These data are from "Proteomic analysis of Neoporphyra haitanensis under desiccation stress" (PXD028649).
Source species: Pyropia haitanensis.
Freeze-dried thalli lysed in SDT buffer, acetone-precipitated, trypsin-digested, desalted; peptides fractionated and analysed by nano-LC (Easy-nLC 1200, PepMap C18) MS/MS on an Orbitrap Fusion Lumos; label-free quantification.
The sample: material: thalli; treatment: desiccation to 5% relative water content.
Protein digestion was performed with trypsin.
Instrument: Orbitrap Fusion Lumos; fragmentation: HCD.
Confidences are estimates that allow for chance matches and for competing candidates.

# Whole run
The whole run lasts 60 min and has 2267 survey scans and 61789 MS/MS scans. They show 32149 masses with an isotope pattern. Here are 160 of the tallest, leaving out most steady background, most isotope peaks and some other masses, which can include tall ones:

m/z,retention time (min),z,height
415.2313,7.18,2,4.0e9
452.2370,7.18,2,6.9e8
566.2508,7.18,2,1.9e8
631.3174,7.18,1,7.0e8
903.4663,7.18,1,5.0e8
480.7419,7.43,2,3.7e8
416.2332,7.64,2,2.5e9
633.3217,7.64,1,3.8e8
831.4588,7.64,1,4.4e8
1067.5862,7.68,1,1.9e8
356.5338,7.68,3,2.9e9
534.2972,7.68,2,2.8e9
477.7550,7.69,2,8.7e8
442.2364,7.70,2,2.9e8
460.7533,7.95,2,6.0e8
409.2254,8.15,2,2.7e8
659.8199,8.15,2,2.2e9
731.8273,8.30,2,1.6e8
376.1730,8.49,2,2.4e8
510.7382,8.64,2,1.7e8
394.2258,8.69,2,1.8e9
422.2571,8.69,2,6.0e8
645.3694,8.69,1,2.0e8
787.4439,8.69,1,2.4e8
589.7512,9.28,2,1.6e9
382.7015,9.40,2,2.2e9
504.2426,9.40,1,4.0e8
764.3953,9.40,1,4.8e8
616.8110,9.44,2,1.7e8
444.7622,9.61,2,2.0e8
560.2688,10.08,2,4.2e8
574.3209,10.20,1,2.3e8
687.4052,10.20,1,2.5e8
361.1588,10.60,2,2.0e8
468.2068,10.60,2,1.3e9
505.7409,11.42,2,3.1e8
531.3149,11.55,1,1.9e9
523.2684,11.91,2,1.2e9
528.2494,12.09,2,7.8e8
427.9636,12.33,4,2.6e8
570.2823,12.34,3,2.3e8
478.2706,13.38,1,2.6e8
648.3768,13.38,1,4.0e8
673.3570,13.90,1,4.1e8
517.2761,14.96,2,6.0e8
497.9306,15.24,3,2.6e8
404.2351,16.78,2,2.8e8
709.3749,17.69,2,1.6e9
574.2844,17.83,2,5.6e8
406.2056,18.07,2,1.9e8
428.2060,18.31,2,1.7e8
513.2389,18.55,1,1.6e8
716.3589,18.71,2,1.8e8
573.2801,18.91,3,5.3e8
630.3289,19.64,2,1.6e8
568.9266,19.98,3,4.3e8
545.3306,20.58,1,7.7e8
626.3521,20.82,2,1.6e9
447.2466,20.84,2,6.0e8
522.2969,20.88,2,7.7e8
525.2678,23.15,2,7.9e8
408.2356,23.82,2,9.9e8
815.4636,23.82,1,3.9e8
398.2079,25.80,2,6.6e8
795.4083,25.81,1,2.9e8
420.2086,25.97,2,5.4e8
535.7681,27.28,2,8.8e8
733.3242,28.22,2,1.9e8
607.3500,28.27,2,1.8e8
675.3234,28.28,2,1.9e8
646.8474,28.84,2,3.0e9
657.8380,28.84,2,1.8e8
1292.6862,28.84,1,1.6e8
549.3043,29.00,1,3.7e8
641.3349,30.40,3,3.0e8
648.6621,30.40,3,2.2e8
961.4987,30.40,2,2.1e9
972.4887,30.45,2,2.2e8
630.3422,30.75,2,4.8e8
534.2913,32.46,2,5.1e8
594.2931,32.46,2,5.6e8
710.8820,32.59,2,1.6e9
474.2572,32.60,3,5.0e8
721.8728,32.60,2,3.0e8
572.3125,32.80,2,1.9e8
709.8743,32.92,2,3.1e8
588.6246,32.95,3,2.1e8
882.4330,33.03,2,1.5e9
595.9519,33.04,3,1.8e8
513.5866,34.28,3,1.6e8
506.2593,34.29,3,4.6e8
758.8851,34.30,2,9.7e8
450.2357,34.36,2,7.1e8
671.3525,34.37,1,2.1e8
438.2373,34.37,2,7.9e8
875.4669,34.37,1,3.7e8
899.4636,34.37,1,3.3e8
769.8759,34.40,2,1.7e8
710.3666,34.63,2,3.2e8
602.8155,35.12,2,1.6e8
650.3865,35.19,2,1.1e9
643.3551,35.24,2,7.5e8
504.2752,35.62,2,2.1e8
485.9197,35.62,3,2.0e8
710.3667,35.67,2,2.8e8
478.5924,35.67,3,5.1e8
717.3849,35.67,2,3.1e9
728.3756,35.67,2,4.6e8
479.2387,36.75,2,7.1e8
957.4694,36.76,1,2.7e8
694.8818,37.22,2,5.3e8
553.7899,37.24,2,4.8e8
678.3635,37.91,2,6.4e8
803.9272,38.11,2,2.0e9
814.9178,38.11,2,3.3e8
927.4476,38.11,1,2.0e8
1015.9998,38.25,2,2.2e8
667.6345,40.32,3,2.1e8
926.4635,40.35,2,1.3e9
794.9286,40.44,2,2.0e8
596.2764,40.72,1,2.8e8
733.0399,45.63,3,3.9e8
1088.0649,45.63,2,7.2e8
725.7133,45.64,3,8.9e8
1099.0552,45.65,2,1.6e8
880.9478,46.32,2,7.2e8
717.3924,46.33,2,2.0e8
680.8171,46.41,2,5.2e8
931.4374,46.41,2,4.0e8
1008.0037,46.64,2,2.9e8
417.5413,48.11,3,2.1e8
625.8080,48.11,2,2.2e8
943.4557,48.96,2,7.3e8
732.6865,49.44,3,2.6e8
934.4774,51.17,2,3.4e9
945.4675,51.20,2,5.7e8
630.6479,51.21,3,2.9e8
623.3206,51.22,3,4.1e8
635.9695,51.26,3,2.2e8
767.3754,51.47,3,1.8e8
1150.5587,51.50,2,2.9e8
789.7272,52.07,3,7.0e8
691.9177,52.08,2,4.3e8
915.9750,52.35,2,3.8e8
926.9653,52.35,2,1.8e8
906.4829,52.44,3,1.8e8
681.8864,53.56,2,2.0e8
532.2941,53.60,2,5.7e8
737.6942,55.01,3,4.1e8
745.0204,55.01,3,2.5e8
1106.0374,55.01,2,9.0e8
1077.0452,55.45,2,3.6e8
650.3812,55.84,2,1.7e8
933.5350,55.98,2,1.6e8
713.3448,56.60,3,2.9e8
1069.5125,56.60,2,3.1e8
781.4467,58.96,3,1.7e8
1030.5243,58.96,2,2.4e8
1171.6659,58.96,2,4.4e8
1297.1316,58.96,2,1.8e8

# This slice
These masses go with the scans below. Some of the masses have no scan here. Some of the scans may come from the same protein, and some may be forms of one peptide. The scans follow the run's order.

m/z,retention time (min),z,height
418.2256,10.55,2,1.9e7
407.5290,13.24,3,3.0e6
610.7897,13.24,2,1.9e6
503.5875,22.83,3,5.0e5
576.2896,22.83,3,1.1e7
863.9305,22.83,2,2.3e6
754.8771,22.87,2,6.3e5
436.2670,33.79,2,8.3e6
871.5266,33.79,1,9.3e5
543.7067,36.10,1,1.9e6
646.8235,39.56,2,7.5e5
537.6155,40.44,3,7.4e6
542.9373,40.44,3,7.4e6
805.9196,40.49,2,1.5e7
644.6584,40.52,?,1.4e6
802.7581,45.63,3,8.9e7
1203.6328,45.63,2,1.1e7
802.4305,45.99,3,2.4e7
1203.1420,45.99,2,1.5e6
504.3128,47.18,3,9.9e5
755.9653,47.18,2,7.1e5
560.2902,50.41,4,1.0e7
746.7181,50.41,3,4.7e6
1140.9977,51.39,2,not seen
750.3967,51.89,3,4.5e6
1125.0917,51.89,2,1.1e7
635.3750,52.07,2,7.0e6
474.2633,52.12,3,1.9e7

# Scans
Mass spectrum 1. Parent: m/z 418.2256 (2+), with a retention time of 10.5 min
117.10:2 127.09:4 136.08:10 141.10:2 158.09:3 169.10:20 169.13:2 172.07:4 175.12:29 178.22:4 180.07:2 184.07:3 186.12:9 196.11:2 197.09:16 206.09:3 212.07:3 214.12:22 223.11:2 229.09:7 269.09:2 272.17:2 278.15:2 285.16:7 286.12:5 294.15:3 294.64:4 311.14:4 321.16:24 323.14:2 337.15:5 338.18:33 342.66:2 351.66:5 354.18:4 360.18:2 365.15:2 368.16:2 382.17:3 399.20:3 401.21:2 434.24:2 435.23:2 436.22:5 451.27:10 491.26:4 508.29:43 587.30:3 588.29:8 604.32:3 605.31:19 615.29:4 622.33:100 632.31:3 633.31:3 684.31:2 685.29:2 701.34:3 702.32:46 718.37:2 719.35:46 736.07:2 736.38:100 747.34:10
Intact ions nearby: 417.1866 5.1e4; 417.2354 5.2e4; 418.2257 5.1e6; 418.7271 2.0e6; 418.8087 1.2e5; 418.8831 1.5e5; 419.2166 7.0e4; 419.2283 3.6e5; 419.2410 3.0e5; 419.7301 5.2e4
Annotation:
- 175.12: y1
- 338.18: y2
- 451.27: y3
- 508.29: y4
- 622.33: y5
- 736.38: y6
- 214.12: b2
- 158.09: y1-NH3
- 321.16: y2-NH3
- 434.24: y3-NH3
- 491.26: y4-NH3
- 605.31: y5-NH3
- 719.35: y6-NH3
- 360.18: y6-NH3^2
- 196.11: b2-H2O
- 197.09: b2-NH3
- 311.14: b3-NH3
- 368.16: b4-NH3
- 186.12: a2
- 172.07: internal NG
- 229.09: internal NN
- 285.16: internal NGL
- 286.12: internal NNG
- 399.20: internal NNGL
- 136.08: immonium Y
Putative peptide: VNNGLYR (99%)
From: Photosystem II extrinsic protein U, chloroplastic (psbU, C0HJG3, Pyropia yezoensis)

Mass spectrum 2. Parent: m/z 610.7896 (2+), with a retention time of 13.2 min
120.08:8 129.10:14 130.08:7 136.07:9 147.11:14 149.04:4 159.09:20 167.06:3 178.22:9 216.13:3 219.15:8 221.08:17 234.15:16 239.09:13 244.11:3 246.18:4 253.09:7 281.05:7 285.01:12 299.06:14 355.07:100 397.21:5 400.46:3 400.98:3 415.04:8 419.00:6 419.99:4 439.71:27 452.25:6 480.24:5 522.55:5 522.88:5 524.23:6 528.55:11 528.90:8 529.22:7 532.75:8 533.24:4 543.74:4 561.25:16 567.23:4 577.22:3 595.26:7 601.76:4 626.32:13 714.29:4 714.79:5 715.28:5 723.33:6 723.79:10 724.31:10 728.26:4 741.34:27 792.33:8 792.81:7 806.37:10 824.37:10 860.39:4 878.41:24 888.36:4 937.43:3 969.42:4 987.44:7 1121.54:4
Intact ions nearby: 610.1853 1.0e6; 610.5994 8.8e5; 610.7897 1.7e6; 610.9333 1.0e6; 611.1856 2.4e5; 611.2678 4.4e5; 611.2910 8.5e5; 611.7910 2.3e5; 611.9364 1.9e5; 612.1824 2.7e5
Annotation:
- 147.11: y1
- 234.15: y2
- 397.21: y3
- 626.32: y6
- 741.34: y7
- 878.41: y8
- 439.71: y8^2
- 532.75: y9^2
- 561.25: y10^2
- 480.24: b4
- 595.26: b5
- 723.33: b7
- 824.37: b8
- 987.44: b9
- 130.08: y1-NH3
- 216.13: y2-H2O
- 724.31: y7-NH3
- 860.39: y8-H2O
- 524.23: y9-NH3^2
- 806.37: b8-H2O
- 969.42: b9-H2O
- 129.10: a2
- 244.11: internal GW
- 253.09: internal HD
- 136.07: immonium Y
- 159.09: immonium W
Putative peptide: VGWHDAGTYSK (99%)
From: Cytosolic ascorbate peroxidase (APX, B3VT95, Pyropia haitanensis)

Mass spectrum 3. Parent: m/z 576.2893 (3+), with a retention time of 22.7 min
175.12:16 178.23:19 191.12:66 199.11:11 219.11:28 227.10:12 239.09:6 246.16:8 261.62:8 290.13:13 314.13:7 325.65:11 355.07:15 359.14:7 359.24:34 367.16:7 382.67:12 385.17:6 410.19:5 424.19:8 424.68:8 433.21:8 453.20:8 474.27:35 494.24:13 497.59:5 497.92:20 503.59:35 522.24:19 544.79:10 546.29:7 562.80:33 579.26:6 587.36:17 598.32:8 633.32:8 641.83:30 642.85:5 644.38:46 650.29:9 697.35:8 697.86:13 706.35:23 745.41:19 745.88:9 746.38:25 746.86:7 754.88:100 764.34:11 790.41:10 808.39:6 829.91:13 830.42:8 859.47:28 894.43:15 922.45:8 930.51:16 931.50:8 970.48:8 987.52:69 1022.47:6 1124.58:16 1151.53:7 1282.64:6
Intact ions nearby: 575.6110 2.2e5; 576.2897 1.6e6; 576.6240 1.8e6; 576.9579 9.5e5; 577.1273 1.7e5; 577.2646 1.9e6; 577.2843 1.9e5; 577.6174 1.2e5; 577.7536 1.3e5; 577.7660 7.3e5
Annotation:
- 175.12: y1
- 246.16: y2
- 359.24: y3
- 474.27: y4
- 587.36: y5
- 644.38: y6
- 745.41: y7
- 859.47: y8
- 930.51: y9
- 987.52: y10
- 1124.58: y11
- 562.80: y11^2
- 598.32: y12^2
- 1282.64: y13
- 641.83: y13^2
- 706.35: y14^2
- 754.88: y15^2
- 503.59: y15^3
- 790.41: y16^2
- 219.11: b2
- 633.32: y13-NH3^2
- 697.35: y14-H2O^2
- 745.88: y15-H2O^2
- 191.12: a2
- 199.11: internal PE-CO
- 227.10: internal PE
- 314.13: internal PES
- 579.26: internal PESAHG
Putative peptide: FAPESAHGANTGLDIAR (99%)
From: Cytosolic ascorbate peroxidase (APX, B3VT95, Pyropia haitanensis)

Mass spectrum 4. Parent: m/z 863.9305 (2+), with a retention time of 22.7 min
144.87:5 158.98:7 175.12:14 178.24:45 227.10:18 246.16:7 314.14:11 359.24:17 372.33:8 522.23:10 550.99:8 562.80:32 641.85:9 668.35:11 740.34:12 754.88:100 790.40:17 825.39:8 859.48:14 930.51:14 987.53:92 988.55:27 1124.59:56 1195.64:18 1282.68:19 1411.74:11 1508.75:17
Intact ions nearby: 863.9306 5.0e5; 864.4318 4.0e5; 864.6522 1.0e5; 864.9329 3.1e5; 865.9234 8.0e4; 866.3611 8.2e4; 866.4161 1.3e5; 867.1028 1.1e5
The same neutral mass as scan 3, in a different charge state and at about the same time. Recurring here: scan 3's y3, y8, y9, y10, y11, y11^2, y15^2 and y16^2.
Annotation:
- 175.12: y1
- 246.16: y2
- 359.24: y3
- 859.48: y8
- 930.51: y9
- 987.53: y10
- 1124.59: y11
- 562.80: y11^2
- 1195.64: y12
- 1508.75: y15
- 754.88: y15^2
- 790.40: y16^2
- 740.34: b7
- 227.10: internal PE
- 314.14: internal PES
- 522.23: internal PESAH
Putative peptide: FAPESAHGANTGLDIAR (99%)
From: Cytosolic ascorbate peroxidase (APX, B3VT95, Pyropia haitanensis)

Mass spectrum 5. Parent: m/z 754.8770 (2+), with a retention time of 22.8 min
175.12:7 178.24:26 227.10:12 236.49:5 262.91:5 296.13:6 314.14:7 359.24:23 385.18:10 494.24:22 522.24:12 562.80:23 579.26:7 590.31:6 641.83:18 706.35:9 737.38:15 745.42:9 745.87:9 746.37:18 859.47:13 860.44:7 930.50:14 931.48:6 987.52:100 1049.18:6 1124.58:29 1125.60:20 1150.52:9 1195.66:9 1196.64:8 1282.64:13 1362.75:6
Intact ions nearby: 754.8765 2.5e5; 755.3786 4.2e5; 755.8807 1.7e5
Relative to scan 3, this peptide measures about 218.11 Da lighter. The two peak together, so the shorter may have broken off the longer in the ion source. The peaks in common include that scan's y8, y9, y10, y11, y11^2, y13, y13^2 and y14^2.
Annotation:
- 175.12: y1
- 359.24: y3
- 745.42: y7
- 859.47: y8
- 930.50: y9
- 987.52: y10
- 1124.58: y11
- 562.80: y11^2
- 1282.64: y13
- 641.83: y13^2
- 706.35: y14^2
- 227.10: b2
- 314.14: b3
- 385.18: b4
- 522.24: b5
- 579.26: b6
- 1150.52: b12
- 296.13: b3-H2O
- 494.24: a5
- 745.87: p-H2O^2
- 746.37: p-NH3^2
Putative peptide: PESAHGANTGLDIAR (99%)
From: Cytosolic ascorbate peroxidase (APX, B3VT95, Pyropia haitanensis)

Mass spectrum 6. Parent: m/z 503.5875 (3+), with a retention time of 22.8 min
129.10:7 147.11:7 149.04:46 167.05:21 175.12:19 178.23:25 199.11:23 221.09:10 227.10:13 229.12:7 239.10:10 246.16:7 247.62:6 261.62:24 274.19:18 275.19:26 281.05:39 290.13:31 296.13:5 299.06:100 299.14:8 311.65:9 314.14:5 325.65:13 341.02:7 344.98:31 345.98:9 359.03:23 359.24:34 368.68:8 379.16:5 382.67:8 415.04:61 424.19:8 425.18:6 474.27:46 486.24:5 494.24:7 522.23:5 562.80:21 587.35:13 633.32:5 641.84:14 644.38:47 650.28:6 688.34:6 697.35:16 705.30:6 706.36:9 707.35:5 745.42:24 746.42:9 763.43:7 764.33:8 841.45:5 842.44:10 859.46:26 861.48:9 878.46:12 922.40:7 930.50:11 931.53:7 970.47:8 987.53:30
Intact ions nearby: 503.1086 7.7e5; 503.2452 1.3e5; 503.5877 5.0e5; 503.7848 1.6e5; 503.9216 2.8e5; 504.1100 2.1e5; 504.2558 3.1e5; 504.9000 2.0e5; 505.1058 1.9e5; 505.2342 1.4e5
The same neutral mass as scan 5, at another charge and at about the same time. The peaks in common include that scan's y1, y3, y7, y8, y9, y10, y11^2 and y13^2.
Annotation:
- 175.12: y1
- 246.16: y2
- 359.24: y3
- 474.27: y4
- 587.35: y5
- 644.38: y6
- 745.42: y7
- 859.46: y8
- 930.50: y9
- 987.53: y10
- 562.80: y11^2
- 641.84: y13^2
- 227.10: b2
- 314.14: b3
- 522.23: b5
- 261.62: b5^2
- 290.13: b6^2
- 325.65: b7^2
- 764.33: b8
- 382.67: b8^2
- 922.40: b10
- 229.12: y4-NH3^2
- 841.45: y8-H2O
- 842.44: y8-NH3
- 633.32: y13-NH3^2
- 697.35: y14-H2O^2
- 424.19: b9-H2O^2
- 199.11: a2
Putative peptide: PESAHGANTGLDIAR (99%)
From: Cytosolic ascorbate peroxidase (APX, B3VT95, Pyropia haitanensis)

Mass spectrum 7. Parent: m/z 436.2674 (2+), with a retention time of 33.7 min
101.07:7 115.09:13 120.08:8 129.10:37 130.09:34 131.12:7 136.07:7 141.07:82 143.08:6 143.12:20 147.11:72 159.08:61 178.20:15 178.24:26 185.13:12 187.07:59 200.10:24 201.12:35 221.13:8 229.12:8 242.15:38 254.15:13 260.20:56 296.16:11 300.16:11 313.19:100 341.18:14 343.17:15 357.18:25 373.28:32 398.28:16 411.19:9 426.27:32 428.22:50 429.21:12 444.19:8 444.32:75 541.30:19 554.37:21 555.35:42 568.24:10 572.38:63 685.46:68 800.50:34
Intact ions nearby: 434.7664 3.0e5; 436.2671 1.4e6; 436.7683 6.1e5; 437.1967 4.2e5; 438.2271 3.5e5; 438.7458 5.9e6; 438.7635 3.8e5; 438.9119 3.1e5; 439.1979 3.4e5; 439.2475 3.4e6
Annotation:
- 147.11: y1
- 260.20: y2
- 373.28: y3
- 444.32: y4
- 572.38: y5
- 685.46: y6
- 800.50: y7
- 187.07: b2
- 300.16: b3
- 428.22: b4
- 129.10: y1-H2O
- 130.09: y1-NH3
- 555.35: y5-NH3
- 411.19: b4-NH3
- 159.08: a2
- 185.13: internal AL
- 200.10: internal QA
- 242.15: internal LQ
- 313.19: internal LQA
- 357.18: internal DLQ
- 426.27: internal LQAL
- 101.07: immonium Q
Putative peptide: ADLQALIK (99%)
From: Cytosolic ascorbate peroxidase (APX, B3VT95, Pyropia haitanensis)

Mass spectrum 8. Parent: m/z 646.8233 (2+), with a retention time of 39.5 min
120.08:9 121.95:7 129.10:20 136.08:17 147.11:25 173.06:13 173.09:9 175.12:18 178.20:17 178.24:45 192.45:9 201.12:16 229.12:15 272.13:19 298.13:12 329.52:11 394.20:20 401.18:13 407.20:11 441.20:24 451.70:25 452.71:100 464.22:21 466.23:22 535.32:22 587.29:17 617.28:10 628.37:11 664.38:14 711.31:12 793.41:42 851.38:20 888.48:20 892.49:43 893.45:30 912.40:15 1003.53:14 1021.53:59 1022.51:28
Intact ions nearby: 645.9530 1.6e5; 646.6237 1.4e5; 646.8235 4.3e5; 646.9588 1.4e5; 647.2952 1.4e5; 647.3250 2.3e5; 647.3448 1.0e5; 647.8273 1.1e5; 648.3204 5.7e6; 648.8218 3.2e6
Annotation:
- 147.11: y1
- 535.32: y4
- 664.38: y5
- 793.41: y6
- 892.49: y7
- 1021.53: y8
- 173.06: b2
- 272.13: b3
- 129.10: y1-H2O
- 1003.53: y8-H2O
- 120.08: immonium F
Putative peptide: DGVEVEEFQLK (99%)
From: Uncharacterized protein (I4F81_001083, A0ACC3BKI5, Pyropia yezoensis)

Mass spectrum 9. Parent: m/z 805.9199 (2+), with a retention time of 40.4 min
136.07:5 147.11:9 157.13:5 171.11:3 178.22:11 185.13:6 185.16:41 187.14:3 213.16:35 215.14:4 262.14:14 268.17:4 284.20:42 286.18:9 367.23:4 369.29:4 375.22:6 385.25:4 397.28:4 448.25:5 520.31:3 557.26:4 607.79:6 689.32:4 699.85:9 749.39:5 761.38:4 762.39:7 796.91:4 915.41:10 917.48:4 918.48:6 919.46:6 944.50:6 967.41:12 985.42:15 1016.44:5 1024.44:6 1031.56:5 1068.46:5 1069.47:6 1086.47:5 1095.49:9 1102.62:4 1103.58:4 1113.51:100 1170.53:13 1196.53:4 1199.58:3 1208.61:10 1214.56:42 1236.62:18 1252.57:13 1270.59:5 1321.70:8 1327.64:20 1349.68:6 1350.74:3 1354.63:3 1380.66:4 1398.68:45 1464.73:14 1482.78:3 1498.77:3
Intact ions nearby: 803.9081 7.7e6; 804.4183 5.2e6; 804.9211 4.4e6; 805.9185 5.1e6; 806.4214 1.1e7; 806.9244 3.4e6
Annotation:
- 147.11: y1
- 262.14: y2
- 375.22: y3
- 689.32: y5
- 915.41: y7
- 1016.44: y8
- 1113.51: y9
- 557.26: y9^2
- 1214.56: y10
- 607.79: y10^2
- 1327.64: y11
- 1398.68: y12
- 699.85: y12^2
- 749.39: y13^2
- 213.16: b2
- 284.20: b3
- 397.28: b4
- 1236.62: b11
- 1349.68: b12
- 1464.73: b13
- 1095.49: y9-H2O
- 1196.53: y10-H2O
- 1380.66: y12-H2O
- 185.16: a2
- 369.29: a4
- 1321.70: a12
- 796.91: p-H2O^2
- 157.13: internal AL-CO
- 171.11: internal VA
- 185.13: internal AL
- 187.14: internal LT-CO
- 215.14: internal LT
- 268.17: internal ALT-H2O
- 286.18: internal ALT
- 136.07: immonium Y
Putative peptide: LVALTPTPEYELDK, carrying a sodium ion in place of a proton (+21.982 Da) at an undetermined site (90%)
From: Photosystem II extrinsic protein U, chloroplastic (psbU, C0HJG3, Pyropia yezoensis)

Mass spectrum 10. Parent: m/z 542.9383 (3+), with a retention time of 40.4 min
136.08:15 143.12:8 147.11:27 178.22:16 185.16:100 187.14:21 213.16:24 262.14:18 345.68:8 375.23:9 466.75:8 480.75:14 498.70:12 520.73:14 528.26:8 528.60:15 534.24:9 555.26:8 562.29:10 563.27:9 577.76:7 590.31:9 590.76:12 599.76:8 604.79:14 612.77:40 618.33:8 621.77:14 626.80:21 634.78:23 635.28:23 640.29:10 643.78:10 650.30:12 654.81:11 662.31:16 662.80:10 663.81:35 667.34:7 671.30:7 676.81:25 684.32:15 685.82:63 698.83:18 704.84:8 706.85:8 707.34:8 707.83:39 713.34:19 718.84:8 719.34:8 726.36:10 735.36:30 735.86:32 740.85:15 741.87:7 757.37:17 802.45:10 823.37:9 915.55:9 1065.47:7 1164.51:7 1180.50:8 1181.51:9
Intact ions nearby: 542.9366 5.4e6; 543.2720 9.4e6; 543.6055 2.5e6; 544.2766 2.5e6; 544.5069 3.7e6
Annotation: no ion series assigned
Putative peptide: not identified

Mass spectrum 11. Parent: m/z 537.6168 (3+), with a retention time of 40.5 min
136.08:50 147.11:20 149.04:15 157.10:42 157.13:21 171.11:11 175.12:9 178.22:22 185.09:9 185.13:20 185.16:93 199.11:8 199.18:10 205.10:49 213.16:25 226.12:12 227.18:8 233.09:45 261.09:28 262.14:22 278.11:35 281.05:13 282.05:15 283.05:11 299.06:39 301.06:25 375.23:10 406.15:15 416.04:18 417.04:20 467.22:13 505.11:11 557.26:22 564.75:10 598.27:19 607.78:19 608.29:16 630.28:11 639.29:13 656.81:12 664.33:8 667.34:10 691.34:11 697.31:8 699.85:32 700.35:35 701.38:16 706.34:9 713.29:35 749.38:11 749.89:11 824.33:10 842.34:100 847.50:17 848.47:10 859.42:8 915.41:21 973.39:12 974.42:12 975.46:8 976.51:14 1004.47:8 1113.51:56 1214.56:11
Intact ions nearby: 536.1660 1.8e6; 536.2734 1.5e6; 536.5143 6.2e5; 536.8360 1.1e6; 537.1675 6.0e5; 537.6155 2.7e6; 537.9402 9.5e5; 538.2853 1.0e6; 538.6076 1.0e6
Same neutral mass as scan 9, at another charge and at about the same time. A modification may sit on another residue here, which would move the fragments between the two sites. Shared peaks include scan 9's y3, y7, y9, y9^2, y10, y10^2, y12^2 and y13^2.
Annotation:
- 147.11: y1
- 262.14: y2
- 375.23: y3
- 667.34: y5
- 915.41: y7
- 1113.51: y9
- 557.26: y9^2
- 1214.56: y10
- 607.78: y10^2
- 664.33: y11^2
- 699.85: y12^2
- 749.38: y13^2
- 213.16: b2
- 691.34: y12-NH3^2
- 185.16: a2
- 136.08: immonium Y
- 700.35: y12^2+i
- 749.89: y13^2+i
Putative peptide: LVALTPTPEYELDK, carrying a sodium ion in place of a proton (+21.982 Da) at an undetermined site (90%)
From: Photosystem II extrinsic protein U, chloroplastic (psbU, C0HJG3, Pyropia yezoensis)

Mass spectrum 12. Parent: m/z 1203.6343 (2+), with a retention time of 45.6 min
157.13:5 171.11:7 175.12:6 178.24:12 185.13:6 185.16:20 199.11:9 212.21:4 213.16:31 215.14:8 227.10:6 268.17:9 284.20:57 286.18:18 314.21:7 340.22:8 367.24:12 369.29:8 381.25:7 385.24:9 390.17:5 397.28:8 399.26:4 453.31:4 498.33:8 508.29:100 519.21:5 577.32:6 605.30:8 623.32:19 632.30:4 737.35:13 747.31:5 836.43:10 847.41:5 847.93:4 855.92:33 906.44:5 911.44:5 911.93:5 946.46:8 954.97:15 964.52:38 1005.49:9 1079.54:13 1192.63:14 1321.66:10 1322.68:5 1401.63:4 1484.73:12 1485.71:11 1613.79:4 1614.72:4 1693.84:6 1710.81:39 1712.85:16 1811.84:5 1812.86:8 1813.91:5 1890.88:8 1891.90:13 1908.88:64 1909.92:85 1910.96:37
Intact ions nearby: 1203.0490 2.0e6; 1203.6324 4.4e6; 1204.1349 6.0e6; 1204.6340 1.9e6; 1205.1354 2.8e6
Compared with scan 11, the neutral mass is about 795.43 Da heavier. Recurring here: scan 11's b2. Moved by the same mass, divided by the ion's charge: that scan's y7 to 1710.81 (y14 here), y9^2 to 954.97 (y16^2 here), y10^2 to 1005.49 (y17^2 here).
Annotation:
- 175.12: y1
- 508.29: y4
- 623.32: y5
- 737.35: y6
- 836.43: y7
- 964.52: y8
- 1079.54: y9
- 1192.63: y10
- 1321.66: y11
- 1484.73: y12
- 1613.79: y13
- 1710.81: y14
- 855.92: y14^2
- 906.44: y15^2
- 954.97: y16^2
- 1005.49: y17^2
- 213.16: b2
- 284.20: b3
- 397.28: b4
- 498.33: b5
- 1693.84: y14-NH3
- 847.41: y14-NH3^2
- 1891.90: y16-NH3
- 946.46: y16-NH3^2
- 185.16: a2
- 369.29: a4
- 157.13: internal AL-CO
- 171.11: internal VA
- 185.13: internal AL
- 199.11: internal TP
- 215.14: internal LT
- 227.10: internal PE
- 268.17: internal ALT-H2O
- 286.18: internal ALT
- 385.24: internal VALT
- 519.21: internal PEYE
Putative peptide: LVALTPTPEYELDKVNN(deam)GLYR (99%)
From: Photosystem II extrinsic protein U, chloroplastic (psbU, C0HJG3, Pyropia yezoensis)

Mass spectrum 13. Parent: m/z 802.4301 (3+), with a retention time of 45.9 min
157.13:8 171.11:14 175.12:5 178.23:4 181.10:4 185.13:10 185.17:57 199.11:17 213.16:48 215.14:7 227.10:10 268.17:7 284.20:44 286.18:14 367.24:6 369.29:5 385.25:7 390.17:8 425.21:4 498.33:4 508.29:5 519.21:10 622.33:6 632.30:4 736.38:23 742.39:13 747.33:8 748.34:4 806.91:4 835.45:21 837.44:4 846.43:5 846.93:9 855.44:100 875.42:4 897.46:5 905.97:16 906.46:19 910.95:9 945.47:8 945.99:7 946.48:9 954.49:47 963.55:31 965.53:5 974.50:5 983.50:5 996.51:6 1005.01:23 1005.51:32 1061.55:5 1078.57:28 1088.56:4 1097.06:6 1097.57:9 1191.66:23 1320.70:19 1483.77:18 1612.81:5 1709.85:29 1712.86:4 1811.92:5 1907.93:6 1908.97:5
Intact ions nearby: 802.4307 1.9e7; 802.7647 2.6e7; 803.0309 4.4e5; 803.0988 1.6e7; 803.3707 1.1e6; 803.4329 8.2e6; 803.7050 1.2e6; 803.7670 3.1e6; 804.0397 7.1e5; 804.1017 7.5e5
Relative to scan 12, this peptide measures about 0.99 Da lighter. The peaks in common include scan 12's b2, b3, b5, y1 and y4. Moved by the same mass: that scan's y5 to 622.33, y6 to 736.38, y7 to 835.45, y8 to 963.55, y9 to 1078.57.
Annotation:
- 175.12: y1
- 508.29: y4
- 622.33: y5
- 736.38: y6
- 835.45: y7
- 963.55: y8
- 1078.57: y9
- 1191.66: y10
- 1320.70: y11
- 1483.77: y12
- 742.39: y12^2
- 1612.81: y13
- 806.91: y13^2
- 1709.85: y14
- 855.44: y14^2
- 905.97: y15^2
- 954.49: y16^2
- 1005.01: y17^2
- 1061.55: y18^2
- 1097.06: y19^2
- 213.16: b2
- 284.20: b3
- 498.33: b5
- 846.43: y14-H2O^2
- 846.93: y14-NH3^2
- 996.51: y17-NH3^2
- 1088.56: y19-NH3^2
- 185.17: a2
- 157.13: internal AL-CO
- 171.11: internal VA
- 181.10: internal TP-H2O
- 185.13: internal AL
- 199.11: internal TP
- 215.14: internal LT
- 227.10: internal PE
- 268.17: internal ALT-H2O
- 286.18: internal ALT
- 385.25: internal VALT
- 390.17: internal PEY
- 425.21: internal PTPE
- 519.21: internal PEYE
- 632.30: internal PEYEL
- 747.33: internal PEYELD
- 906.46: y15^2+i
- 1005.51: y17^2+i
- 1097.57: y19^2+i
Putative peptide: LVALTPTPEYELDKVNNGLYR (99%)
From: Photosystem II extrinsic protein U, chloroplastic (psbU, C0HJG3, Pyropia yezoensis)

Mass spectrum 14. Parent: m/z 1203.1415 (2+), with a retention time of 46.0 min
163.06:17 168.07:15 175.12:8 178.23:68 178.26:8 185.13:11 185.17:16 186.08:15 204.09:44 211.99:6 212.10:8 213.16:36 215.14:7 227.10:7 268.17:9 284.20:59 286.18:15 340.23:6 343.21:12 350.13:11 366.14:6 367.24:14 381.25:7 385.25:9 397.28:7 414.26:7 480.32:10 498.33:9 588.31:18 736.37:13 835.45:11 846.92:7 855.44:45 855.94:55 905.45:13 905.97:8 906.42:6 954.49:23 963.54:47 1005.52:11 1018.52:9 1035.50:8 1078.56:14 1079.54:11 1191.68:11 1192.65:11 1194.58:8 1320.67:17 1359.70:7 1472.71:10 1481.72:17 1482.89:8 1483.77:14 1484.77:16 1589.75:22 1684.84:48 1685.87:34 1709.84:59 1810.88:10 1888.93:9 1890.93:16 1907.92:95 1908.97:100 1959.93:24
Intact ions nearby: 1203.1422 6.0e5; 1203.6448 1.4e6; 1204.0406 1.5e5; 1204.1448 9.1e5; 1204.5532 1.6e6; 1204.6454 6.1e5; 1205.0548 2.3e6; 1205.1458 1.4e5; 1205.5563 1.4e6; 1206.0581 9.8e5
Same neutral mass as scan 13, in a different charge state and at about the same time. Recurring here: that scan's y6, y7, y8, y9, y12, y14, y14^2 and y16^2.
Annotation:
- 175.12: y1
- 736.37: y6
- 835.45: y7
- 963.54: y8
- 1078.56: y9
- 1320.67: y11
- 1483.77: y12
- 1709.84: y14
- 855.44: y14^2
- 1810.88: y15
- 1907.92: y16
- 954.49: y16^2
- 213.16: b2
- 284.20: b3
- 397.28: b4
- 498.33: b5
- 846.92: y14-NH3^2
- 1890.93: y16-NH3
- 480.32: b5-H2O
- 185.17: a2
- 185.13: internal AL
- 215.14: internal LT
- 227.10: internal PE
- 268.17: internal ALT-H2O
- 286.18: internal ALT
- 385.25: internal VALT
- 855.94: y14^2+i
- 1484.77: y12+i
Putative peptide: LVALTPTPEYELDKVNNGLYR (99%)
From: Photosystem II extrinsic protein U, chloroplastic (psbU, C0HJG3, Pyropia yezoensis)

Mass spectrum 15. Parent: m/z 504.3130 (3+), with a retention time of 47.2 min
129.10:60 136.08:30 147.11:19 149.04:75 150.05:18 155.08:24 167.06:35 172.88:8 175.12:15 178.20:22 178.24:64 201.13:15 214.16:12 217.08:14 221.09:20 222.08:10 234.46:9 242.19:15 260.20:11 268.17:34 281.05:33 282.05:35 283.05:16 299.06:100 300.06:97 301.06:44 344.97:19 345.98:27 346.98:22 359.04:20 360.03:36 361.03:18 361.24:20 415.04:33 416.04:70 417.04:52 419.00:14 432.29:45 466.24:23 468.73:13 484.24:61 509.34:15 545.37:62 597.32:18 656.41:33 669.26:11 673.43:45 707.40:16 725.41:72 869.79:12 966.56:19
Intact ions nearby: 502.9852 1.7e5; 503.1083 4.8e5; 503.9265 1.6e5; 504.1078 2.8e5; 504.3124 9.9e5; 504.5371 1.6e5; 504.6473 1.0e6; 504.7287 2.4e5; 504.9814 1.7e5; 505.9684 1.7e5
Annotation:
- 147.11: y1
- 260.20: y2
- 361.24: y3
- 432.29: y4
- 545.37: y5
- 673.43: y6
- 242.19: b2
- 509.34: b5
- 725.41: b7
- 966.56: b9
- 129.10: y1-H2O
- 656.41: y6-NH3
- 707.40: b7-H2O
- 268.17: internal IPG
- 484.24: internal PGLTD
- 597.32: internal PGLTDL
Putative peptide: KIPGLTDLQIATLK (99%)
From: Photosystem II extrinsic protein U, chloroplastic (psbU, C0HJG3, Pyropia yezoensis)

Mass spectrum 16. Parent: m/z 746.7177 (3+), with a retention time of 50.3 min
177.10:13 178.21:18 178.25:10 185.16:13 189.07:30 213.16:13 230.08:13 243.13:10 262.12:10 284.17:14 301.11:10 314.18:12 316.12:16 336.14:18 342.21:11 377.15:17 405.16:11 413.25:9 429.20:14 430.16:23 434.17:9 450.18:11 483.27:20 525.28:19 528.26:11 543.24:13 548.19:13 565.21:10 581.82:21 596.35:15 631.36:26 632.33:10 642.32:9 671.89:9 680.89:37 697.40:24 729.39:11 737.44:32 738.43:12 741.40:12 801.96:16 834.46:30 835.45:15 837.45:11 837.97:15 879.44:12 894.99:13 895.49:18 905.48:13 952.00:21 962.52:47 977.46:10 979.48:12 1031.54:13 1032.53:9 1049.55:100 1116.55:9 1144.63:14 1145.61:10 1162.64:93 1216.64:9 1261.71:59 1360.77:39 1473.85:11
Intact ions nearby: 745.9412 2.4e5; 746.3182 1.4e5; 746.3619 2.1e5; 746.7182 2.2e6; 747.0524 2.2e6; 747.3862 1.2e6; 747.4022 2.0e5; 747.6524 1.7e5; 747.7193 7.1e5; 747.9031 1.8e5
Annotation:
- 284.17: y2
- 483.27: y5
- 596.35: y6
- 697.40: y7
- 834.46: y8
- 905.48: y9
- 962.52: y10
- 1049.55: y11
- 525.28: y11^2
- 1162.64: y12
- 581.82: y12^2
- 1261.71: y13
- 631.36: y13^2
- 1360.77: y14
- 680.89: y14^2
- 1473.85: y15
- 737.44: y15^2
- 801.96: y16^2
- 837.45: y17^2
- 894.99: y18^2
- 952.00: y19^2
- 189.07: b2
- 336.14: b3
- 450.18: b4
- 565.21: b5
- 1031.54: y11-H2O
- 1032.53: y11-NH3
- 1144.63: y12-H2O
- 1145.61: y12-NH3
- 671.89: y14-H2O^2
- 548.19: b5-NH3
- 185.16: internal IV-CO
- 213.16: internal IV
- 230.08: internal ND
- 243.13: internal EI
- 301.11: internal NDA
- 316.12: internal DAE
- 342.21: internal EIV
- 377.15: internal FND
- 429.20: internal DAEI
- 895.49: y18^2+i
Putative peptide: MGFNDAEIVVLSGAHTLGAAHK (99%)
From: Cytosolic ascorbate peroxidase (APX, B3VT95, Pyropia haitanensis)

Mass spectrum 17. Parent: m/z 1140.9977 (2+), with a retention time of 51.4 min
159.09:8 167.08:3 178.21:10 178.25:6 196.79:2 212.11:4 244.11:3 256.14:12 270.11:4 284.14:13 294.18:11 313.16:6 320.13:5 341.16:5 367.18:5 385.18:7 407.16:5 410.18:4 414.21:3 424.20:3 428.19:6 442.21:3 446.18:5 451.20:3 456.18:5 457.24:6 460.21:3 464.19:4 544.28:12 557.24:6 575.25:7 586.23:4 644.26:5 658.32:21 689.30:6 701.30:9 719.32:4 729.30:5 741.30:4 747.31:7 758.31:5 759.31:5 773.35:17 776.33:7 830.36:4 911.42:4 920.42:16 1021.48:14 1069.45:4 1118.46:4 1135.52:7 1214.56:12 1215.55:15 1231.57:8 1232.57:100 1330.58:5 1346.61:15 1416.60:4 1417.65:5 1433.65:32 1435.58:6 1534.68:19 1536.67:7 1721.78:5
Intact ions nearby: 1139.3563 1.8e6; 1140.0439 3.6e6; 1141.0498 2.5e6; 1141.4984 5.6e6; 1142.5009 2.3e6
Annotation:
- 294.18: y2
- 457.24: y3
- 544.28: y4
- 658.32: y5
- 773.35: y6
- 920.42: y7
- 1021.48: y8
- 1135.52: y9
- 1232.57: y10
- 1346.61: y11
- 1433.65: y12
- 1534.68: y13
- 407.16: b4
- 464.19: b5
- 747.31: b7
- 1214.56: y10-H2O
- 1215.55: y10-NH3
- 1416.60: y12-NH3
- 729.30: b7-H2O
- 830.36: b8-H2O
- 719.32: a7
- 212.11: internal NP
- 256.14: internal PW-CO
- 270.11: internal DGP
- 284.14: internal PW
- 341.16: internal GPW
- 442.21: internal GPWT
- 575.25: internal PNTFD
- 689.30: internal PNTFDN
- 159.09: immonium W
Putative peptide: SGFDGPWTSNPNTFDNSYFK (99%)
From: Cytosolic ascorbate peroxidase (APX, B3VT95, Pyropia haitanensis)

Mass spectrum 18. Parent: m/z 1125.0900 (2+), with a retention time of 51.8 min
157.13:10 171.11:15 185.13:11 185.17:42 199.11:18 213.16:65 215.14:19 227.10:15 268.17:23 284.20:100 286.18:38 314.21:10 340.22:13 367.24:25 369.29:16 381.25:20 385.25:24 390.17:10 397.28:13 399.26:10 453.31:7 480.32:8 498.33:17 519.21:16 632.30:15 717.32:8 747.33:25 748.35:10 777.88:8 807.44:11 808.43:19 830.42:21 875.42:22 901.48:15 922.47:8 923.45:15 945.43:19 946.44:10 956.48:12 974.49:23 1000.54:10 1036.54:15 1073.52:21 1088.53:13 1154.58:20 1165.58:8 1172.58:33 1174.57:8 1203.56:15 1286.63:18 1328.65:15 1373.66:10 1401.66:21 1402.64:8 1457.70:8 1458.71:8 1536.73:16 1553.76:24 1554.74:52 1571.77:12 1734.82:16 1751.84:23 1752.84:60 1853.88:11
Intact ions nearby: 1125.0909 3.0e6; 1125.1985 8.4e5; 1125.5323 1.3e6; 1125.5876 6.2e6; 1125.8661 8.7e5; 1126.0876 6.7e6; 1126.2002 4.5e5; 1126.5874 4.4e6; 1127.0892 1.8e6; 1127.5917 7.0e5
Relative to scan 14, this peptide measures about 156.10 Da lighter. Recurring here: scan 14's b2, b3, b4 and b5. Moved by the same mass: scan 14's y8 to 807.44 (y7 here), y9 to 922.47 (y8 here), y14 to 1553.76 (y13 here), y16 to 1751.84 (y15 here).
Annotation:
- 807.44: y7
- 922.47: y8
- 1553.76: y13
- 1751.84: y15
- 213.16: b2
- 284.20: b3
- 397.28: b4
- 498.33: b5
- 1536.73: y13-NH3
- 1734.82: y15-NH3
- 974.49: y17-H2O^2
- 480.32: b5-H2O
- 185.17: a2
- 369.29: a4
- 268.17: internal ALT-H2O
- 286.18: internal ALT
- 385.25: internal VALT
- 390.17: internal PEY
- 519.21: internal PEYE
- 632.30: internal PEYEL
- 717.32: internal PTPEYE
- 747.33: internal PEYELD
Putative peptide: LVALTPTPEYELDKVNNGLY (90%)
From: Photosystem II extrinsic protein U, chloroplastic (psbU, C0HJG3, Pyropia yezoensis)

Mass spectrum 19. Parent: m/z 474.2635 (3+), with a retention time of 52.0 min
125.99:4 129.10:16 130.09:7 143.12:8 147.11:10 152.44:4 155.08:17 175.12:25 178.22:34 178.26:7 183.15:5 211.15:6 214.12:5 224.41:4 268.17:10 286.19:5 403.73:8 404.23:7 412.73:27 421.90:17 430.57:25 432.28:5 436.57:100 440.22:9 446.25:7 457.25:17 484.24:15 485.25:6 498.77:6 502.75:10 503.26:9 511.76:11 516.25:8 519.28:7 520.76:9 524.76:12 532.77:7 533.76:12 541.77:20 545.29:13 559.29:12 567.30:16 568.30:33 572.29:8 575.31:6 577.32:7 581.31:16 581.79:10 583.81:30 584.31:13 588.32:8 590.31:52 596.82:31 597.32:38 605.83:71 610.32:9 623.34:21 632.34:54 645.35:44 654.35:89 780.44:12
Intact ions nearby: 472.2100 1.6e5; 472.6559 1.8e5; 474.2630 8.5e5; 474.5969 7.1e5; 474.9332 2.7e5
Annotation: no ion series assigned
Putative peptide: unidentified

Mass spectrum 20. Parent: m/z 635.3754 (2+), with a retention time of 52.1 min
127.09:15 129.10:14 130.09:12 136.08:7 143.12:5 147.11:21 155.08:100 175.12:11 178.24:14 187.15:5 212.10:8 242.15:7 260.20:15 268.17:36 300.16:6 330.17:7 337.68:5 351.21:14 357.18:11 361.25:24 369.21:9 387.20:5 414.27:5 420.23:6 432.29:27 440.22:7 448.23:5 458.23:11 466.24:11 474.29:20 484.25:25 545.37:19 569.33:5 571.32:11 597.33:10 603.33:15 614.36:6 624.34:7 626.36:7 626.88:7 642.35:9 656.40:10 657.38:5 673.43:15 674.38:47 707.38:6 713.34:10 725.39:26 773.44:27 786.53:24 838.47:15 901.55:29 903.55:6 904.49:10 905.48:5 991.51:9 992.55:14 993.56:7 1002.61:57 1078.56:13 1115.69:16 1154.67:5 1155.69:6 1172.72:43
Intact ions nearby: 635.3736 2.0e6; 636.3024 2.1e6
Compared with scan 15, the neutral mass is about 241.18 Da lighter. Shared peaks include scan 15's y1, y2, y3, y4, y5 and y6. Moved by the same mass: that scan's b5 to 268.17 (b3 here), b7 to 484.25 (b5 here).
Annotation:
- 147.11: y1
- 260.20: y2
- 361.25: y3
- 432.29: y4
- 545.37: y5
- 673.43: y6
- 786.53: y7
- 901.55: y8
- 1002.61: y9
- 1115.69: y10
- 1172.72: y11
- 155.08: b2
- 268.17: b3
- 369.21: b4
- 484.25: b5
- 597.33: b6
- 725.39: b7
- 838.47: b8
- 129.10: y1-H2O
- 130.09: y1-NH3
- 414.27: y4-H2O
- 656.40: y6-NH3
- 1154.67: y11-H2O
- 1155.69: y11-NH3
- 351.21: b4-H2O
- 466.24: b5-H2O
- 707.38: b7-H2O
- 992.55: b10-H2O
- 127.09: a2
- 242.15: internal LQ
- 330.17: internal LTD
- 357.18: internal DLQ
Putative peptide: PGLTDLQIATLK (99%)
From: Photosystem II extrinsic protein U, chloroplastic (psbU, C0HJG3, Pyropia yezoensis)

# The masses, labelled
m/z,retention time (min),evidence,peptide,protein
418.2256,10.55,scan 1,VNNGLYR,psbU
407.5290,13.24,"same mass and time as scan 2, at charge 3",VGWHDAGTYSK,APX
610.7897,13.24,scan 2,VGWHDAGTYSK,APX
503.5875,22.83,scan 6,PESAHGANTGLDIAR,APX
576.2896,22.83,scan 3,FAPESAHGANTGLDIAR,APX
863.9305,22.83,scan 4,FAPESAHGANTGLDIAR,APX
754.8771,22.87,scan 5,PESAHGANTGLDIAR,APX
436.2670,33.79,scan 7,ADLQALIK,APX
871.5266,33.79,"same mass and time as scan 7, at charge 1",ADLQALIK,APX
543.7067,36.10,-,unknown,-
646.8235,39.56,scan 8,DGVEVEEFQLK,Uncharacterized protein (A0ACC3BKI5)
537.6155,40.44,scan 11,LVALTPTPEYELDK with a sodium ion in place of a proton (+21.982 Da); the site is not settled,psbU
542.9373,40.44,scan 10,unknown,-
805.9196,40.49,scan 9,"LVALTPTPEYELDK, carrying a sodium ion in place of a proton (+21.982 Da) at an undetermined site",psbU
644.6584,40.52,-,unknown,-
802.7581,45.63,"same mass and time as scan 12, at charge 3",LVALTPTPEYELDKVNN(deam)GLYR,psbU
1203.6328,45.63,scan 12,LVALTPTPEYELDKVNN(deam)GLYR,psbU
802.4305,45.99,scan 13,LVALTPTPEYELDKVNNGLYR,psbU
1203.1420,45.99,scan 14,LVALTPTPEYELDKVNNGLYR,psbU
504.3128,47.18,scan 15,KIPGLTDLQIATLK,psbU
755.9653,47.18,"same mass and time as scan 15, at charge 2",KIPGLTDLQIATLK,psbU
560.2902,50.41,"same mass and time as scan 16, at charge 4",MGFNDAEIVVLSGAHTLGAAHK,APX
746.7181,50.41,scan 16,MGFNDAEIVVLSGAHTLGAAHK,APX
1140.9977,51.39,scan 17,SGFDGPWTSNPNTFDNSYFK,APX
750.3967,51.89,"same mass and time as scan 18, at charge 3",LVALTPTPEYELDKVNNGLY,psbU
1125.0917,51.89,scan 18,LVALTPTPEYELDKVNNGLY,psbU
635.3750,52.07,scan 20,PGLTDLQIATLK,psbU
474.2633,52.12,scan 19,unknown,-

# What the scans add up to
- Scans 1, 9, 11, 12, 13, 14, 15, 18 and 20: 6 peptides of Photosystem II extrinsic protein U, chloroplastic (psbU, C0HJG3, Pyropia yezoensis). These scans cover residues 113-126 and 132-152 of its 152 residues.
- Scans 2, 3, 4, 5, 6, 7, 16 and 17: 6 peptides of Cytosolic ascorbate peroxidase (APX, B3VT95, Pyropia haitanensis). These scans cover residues 11-18, 29-39, 52-68, 140-161 and 164-183 of its 242 residues.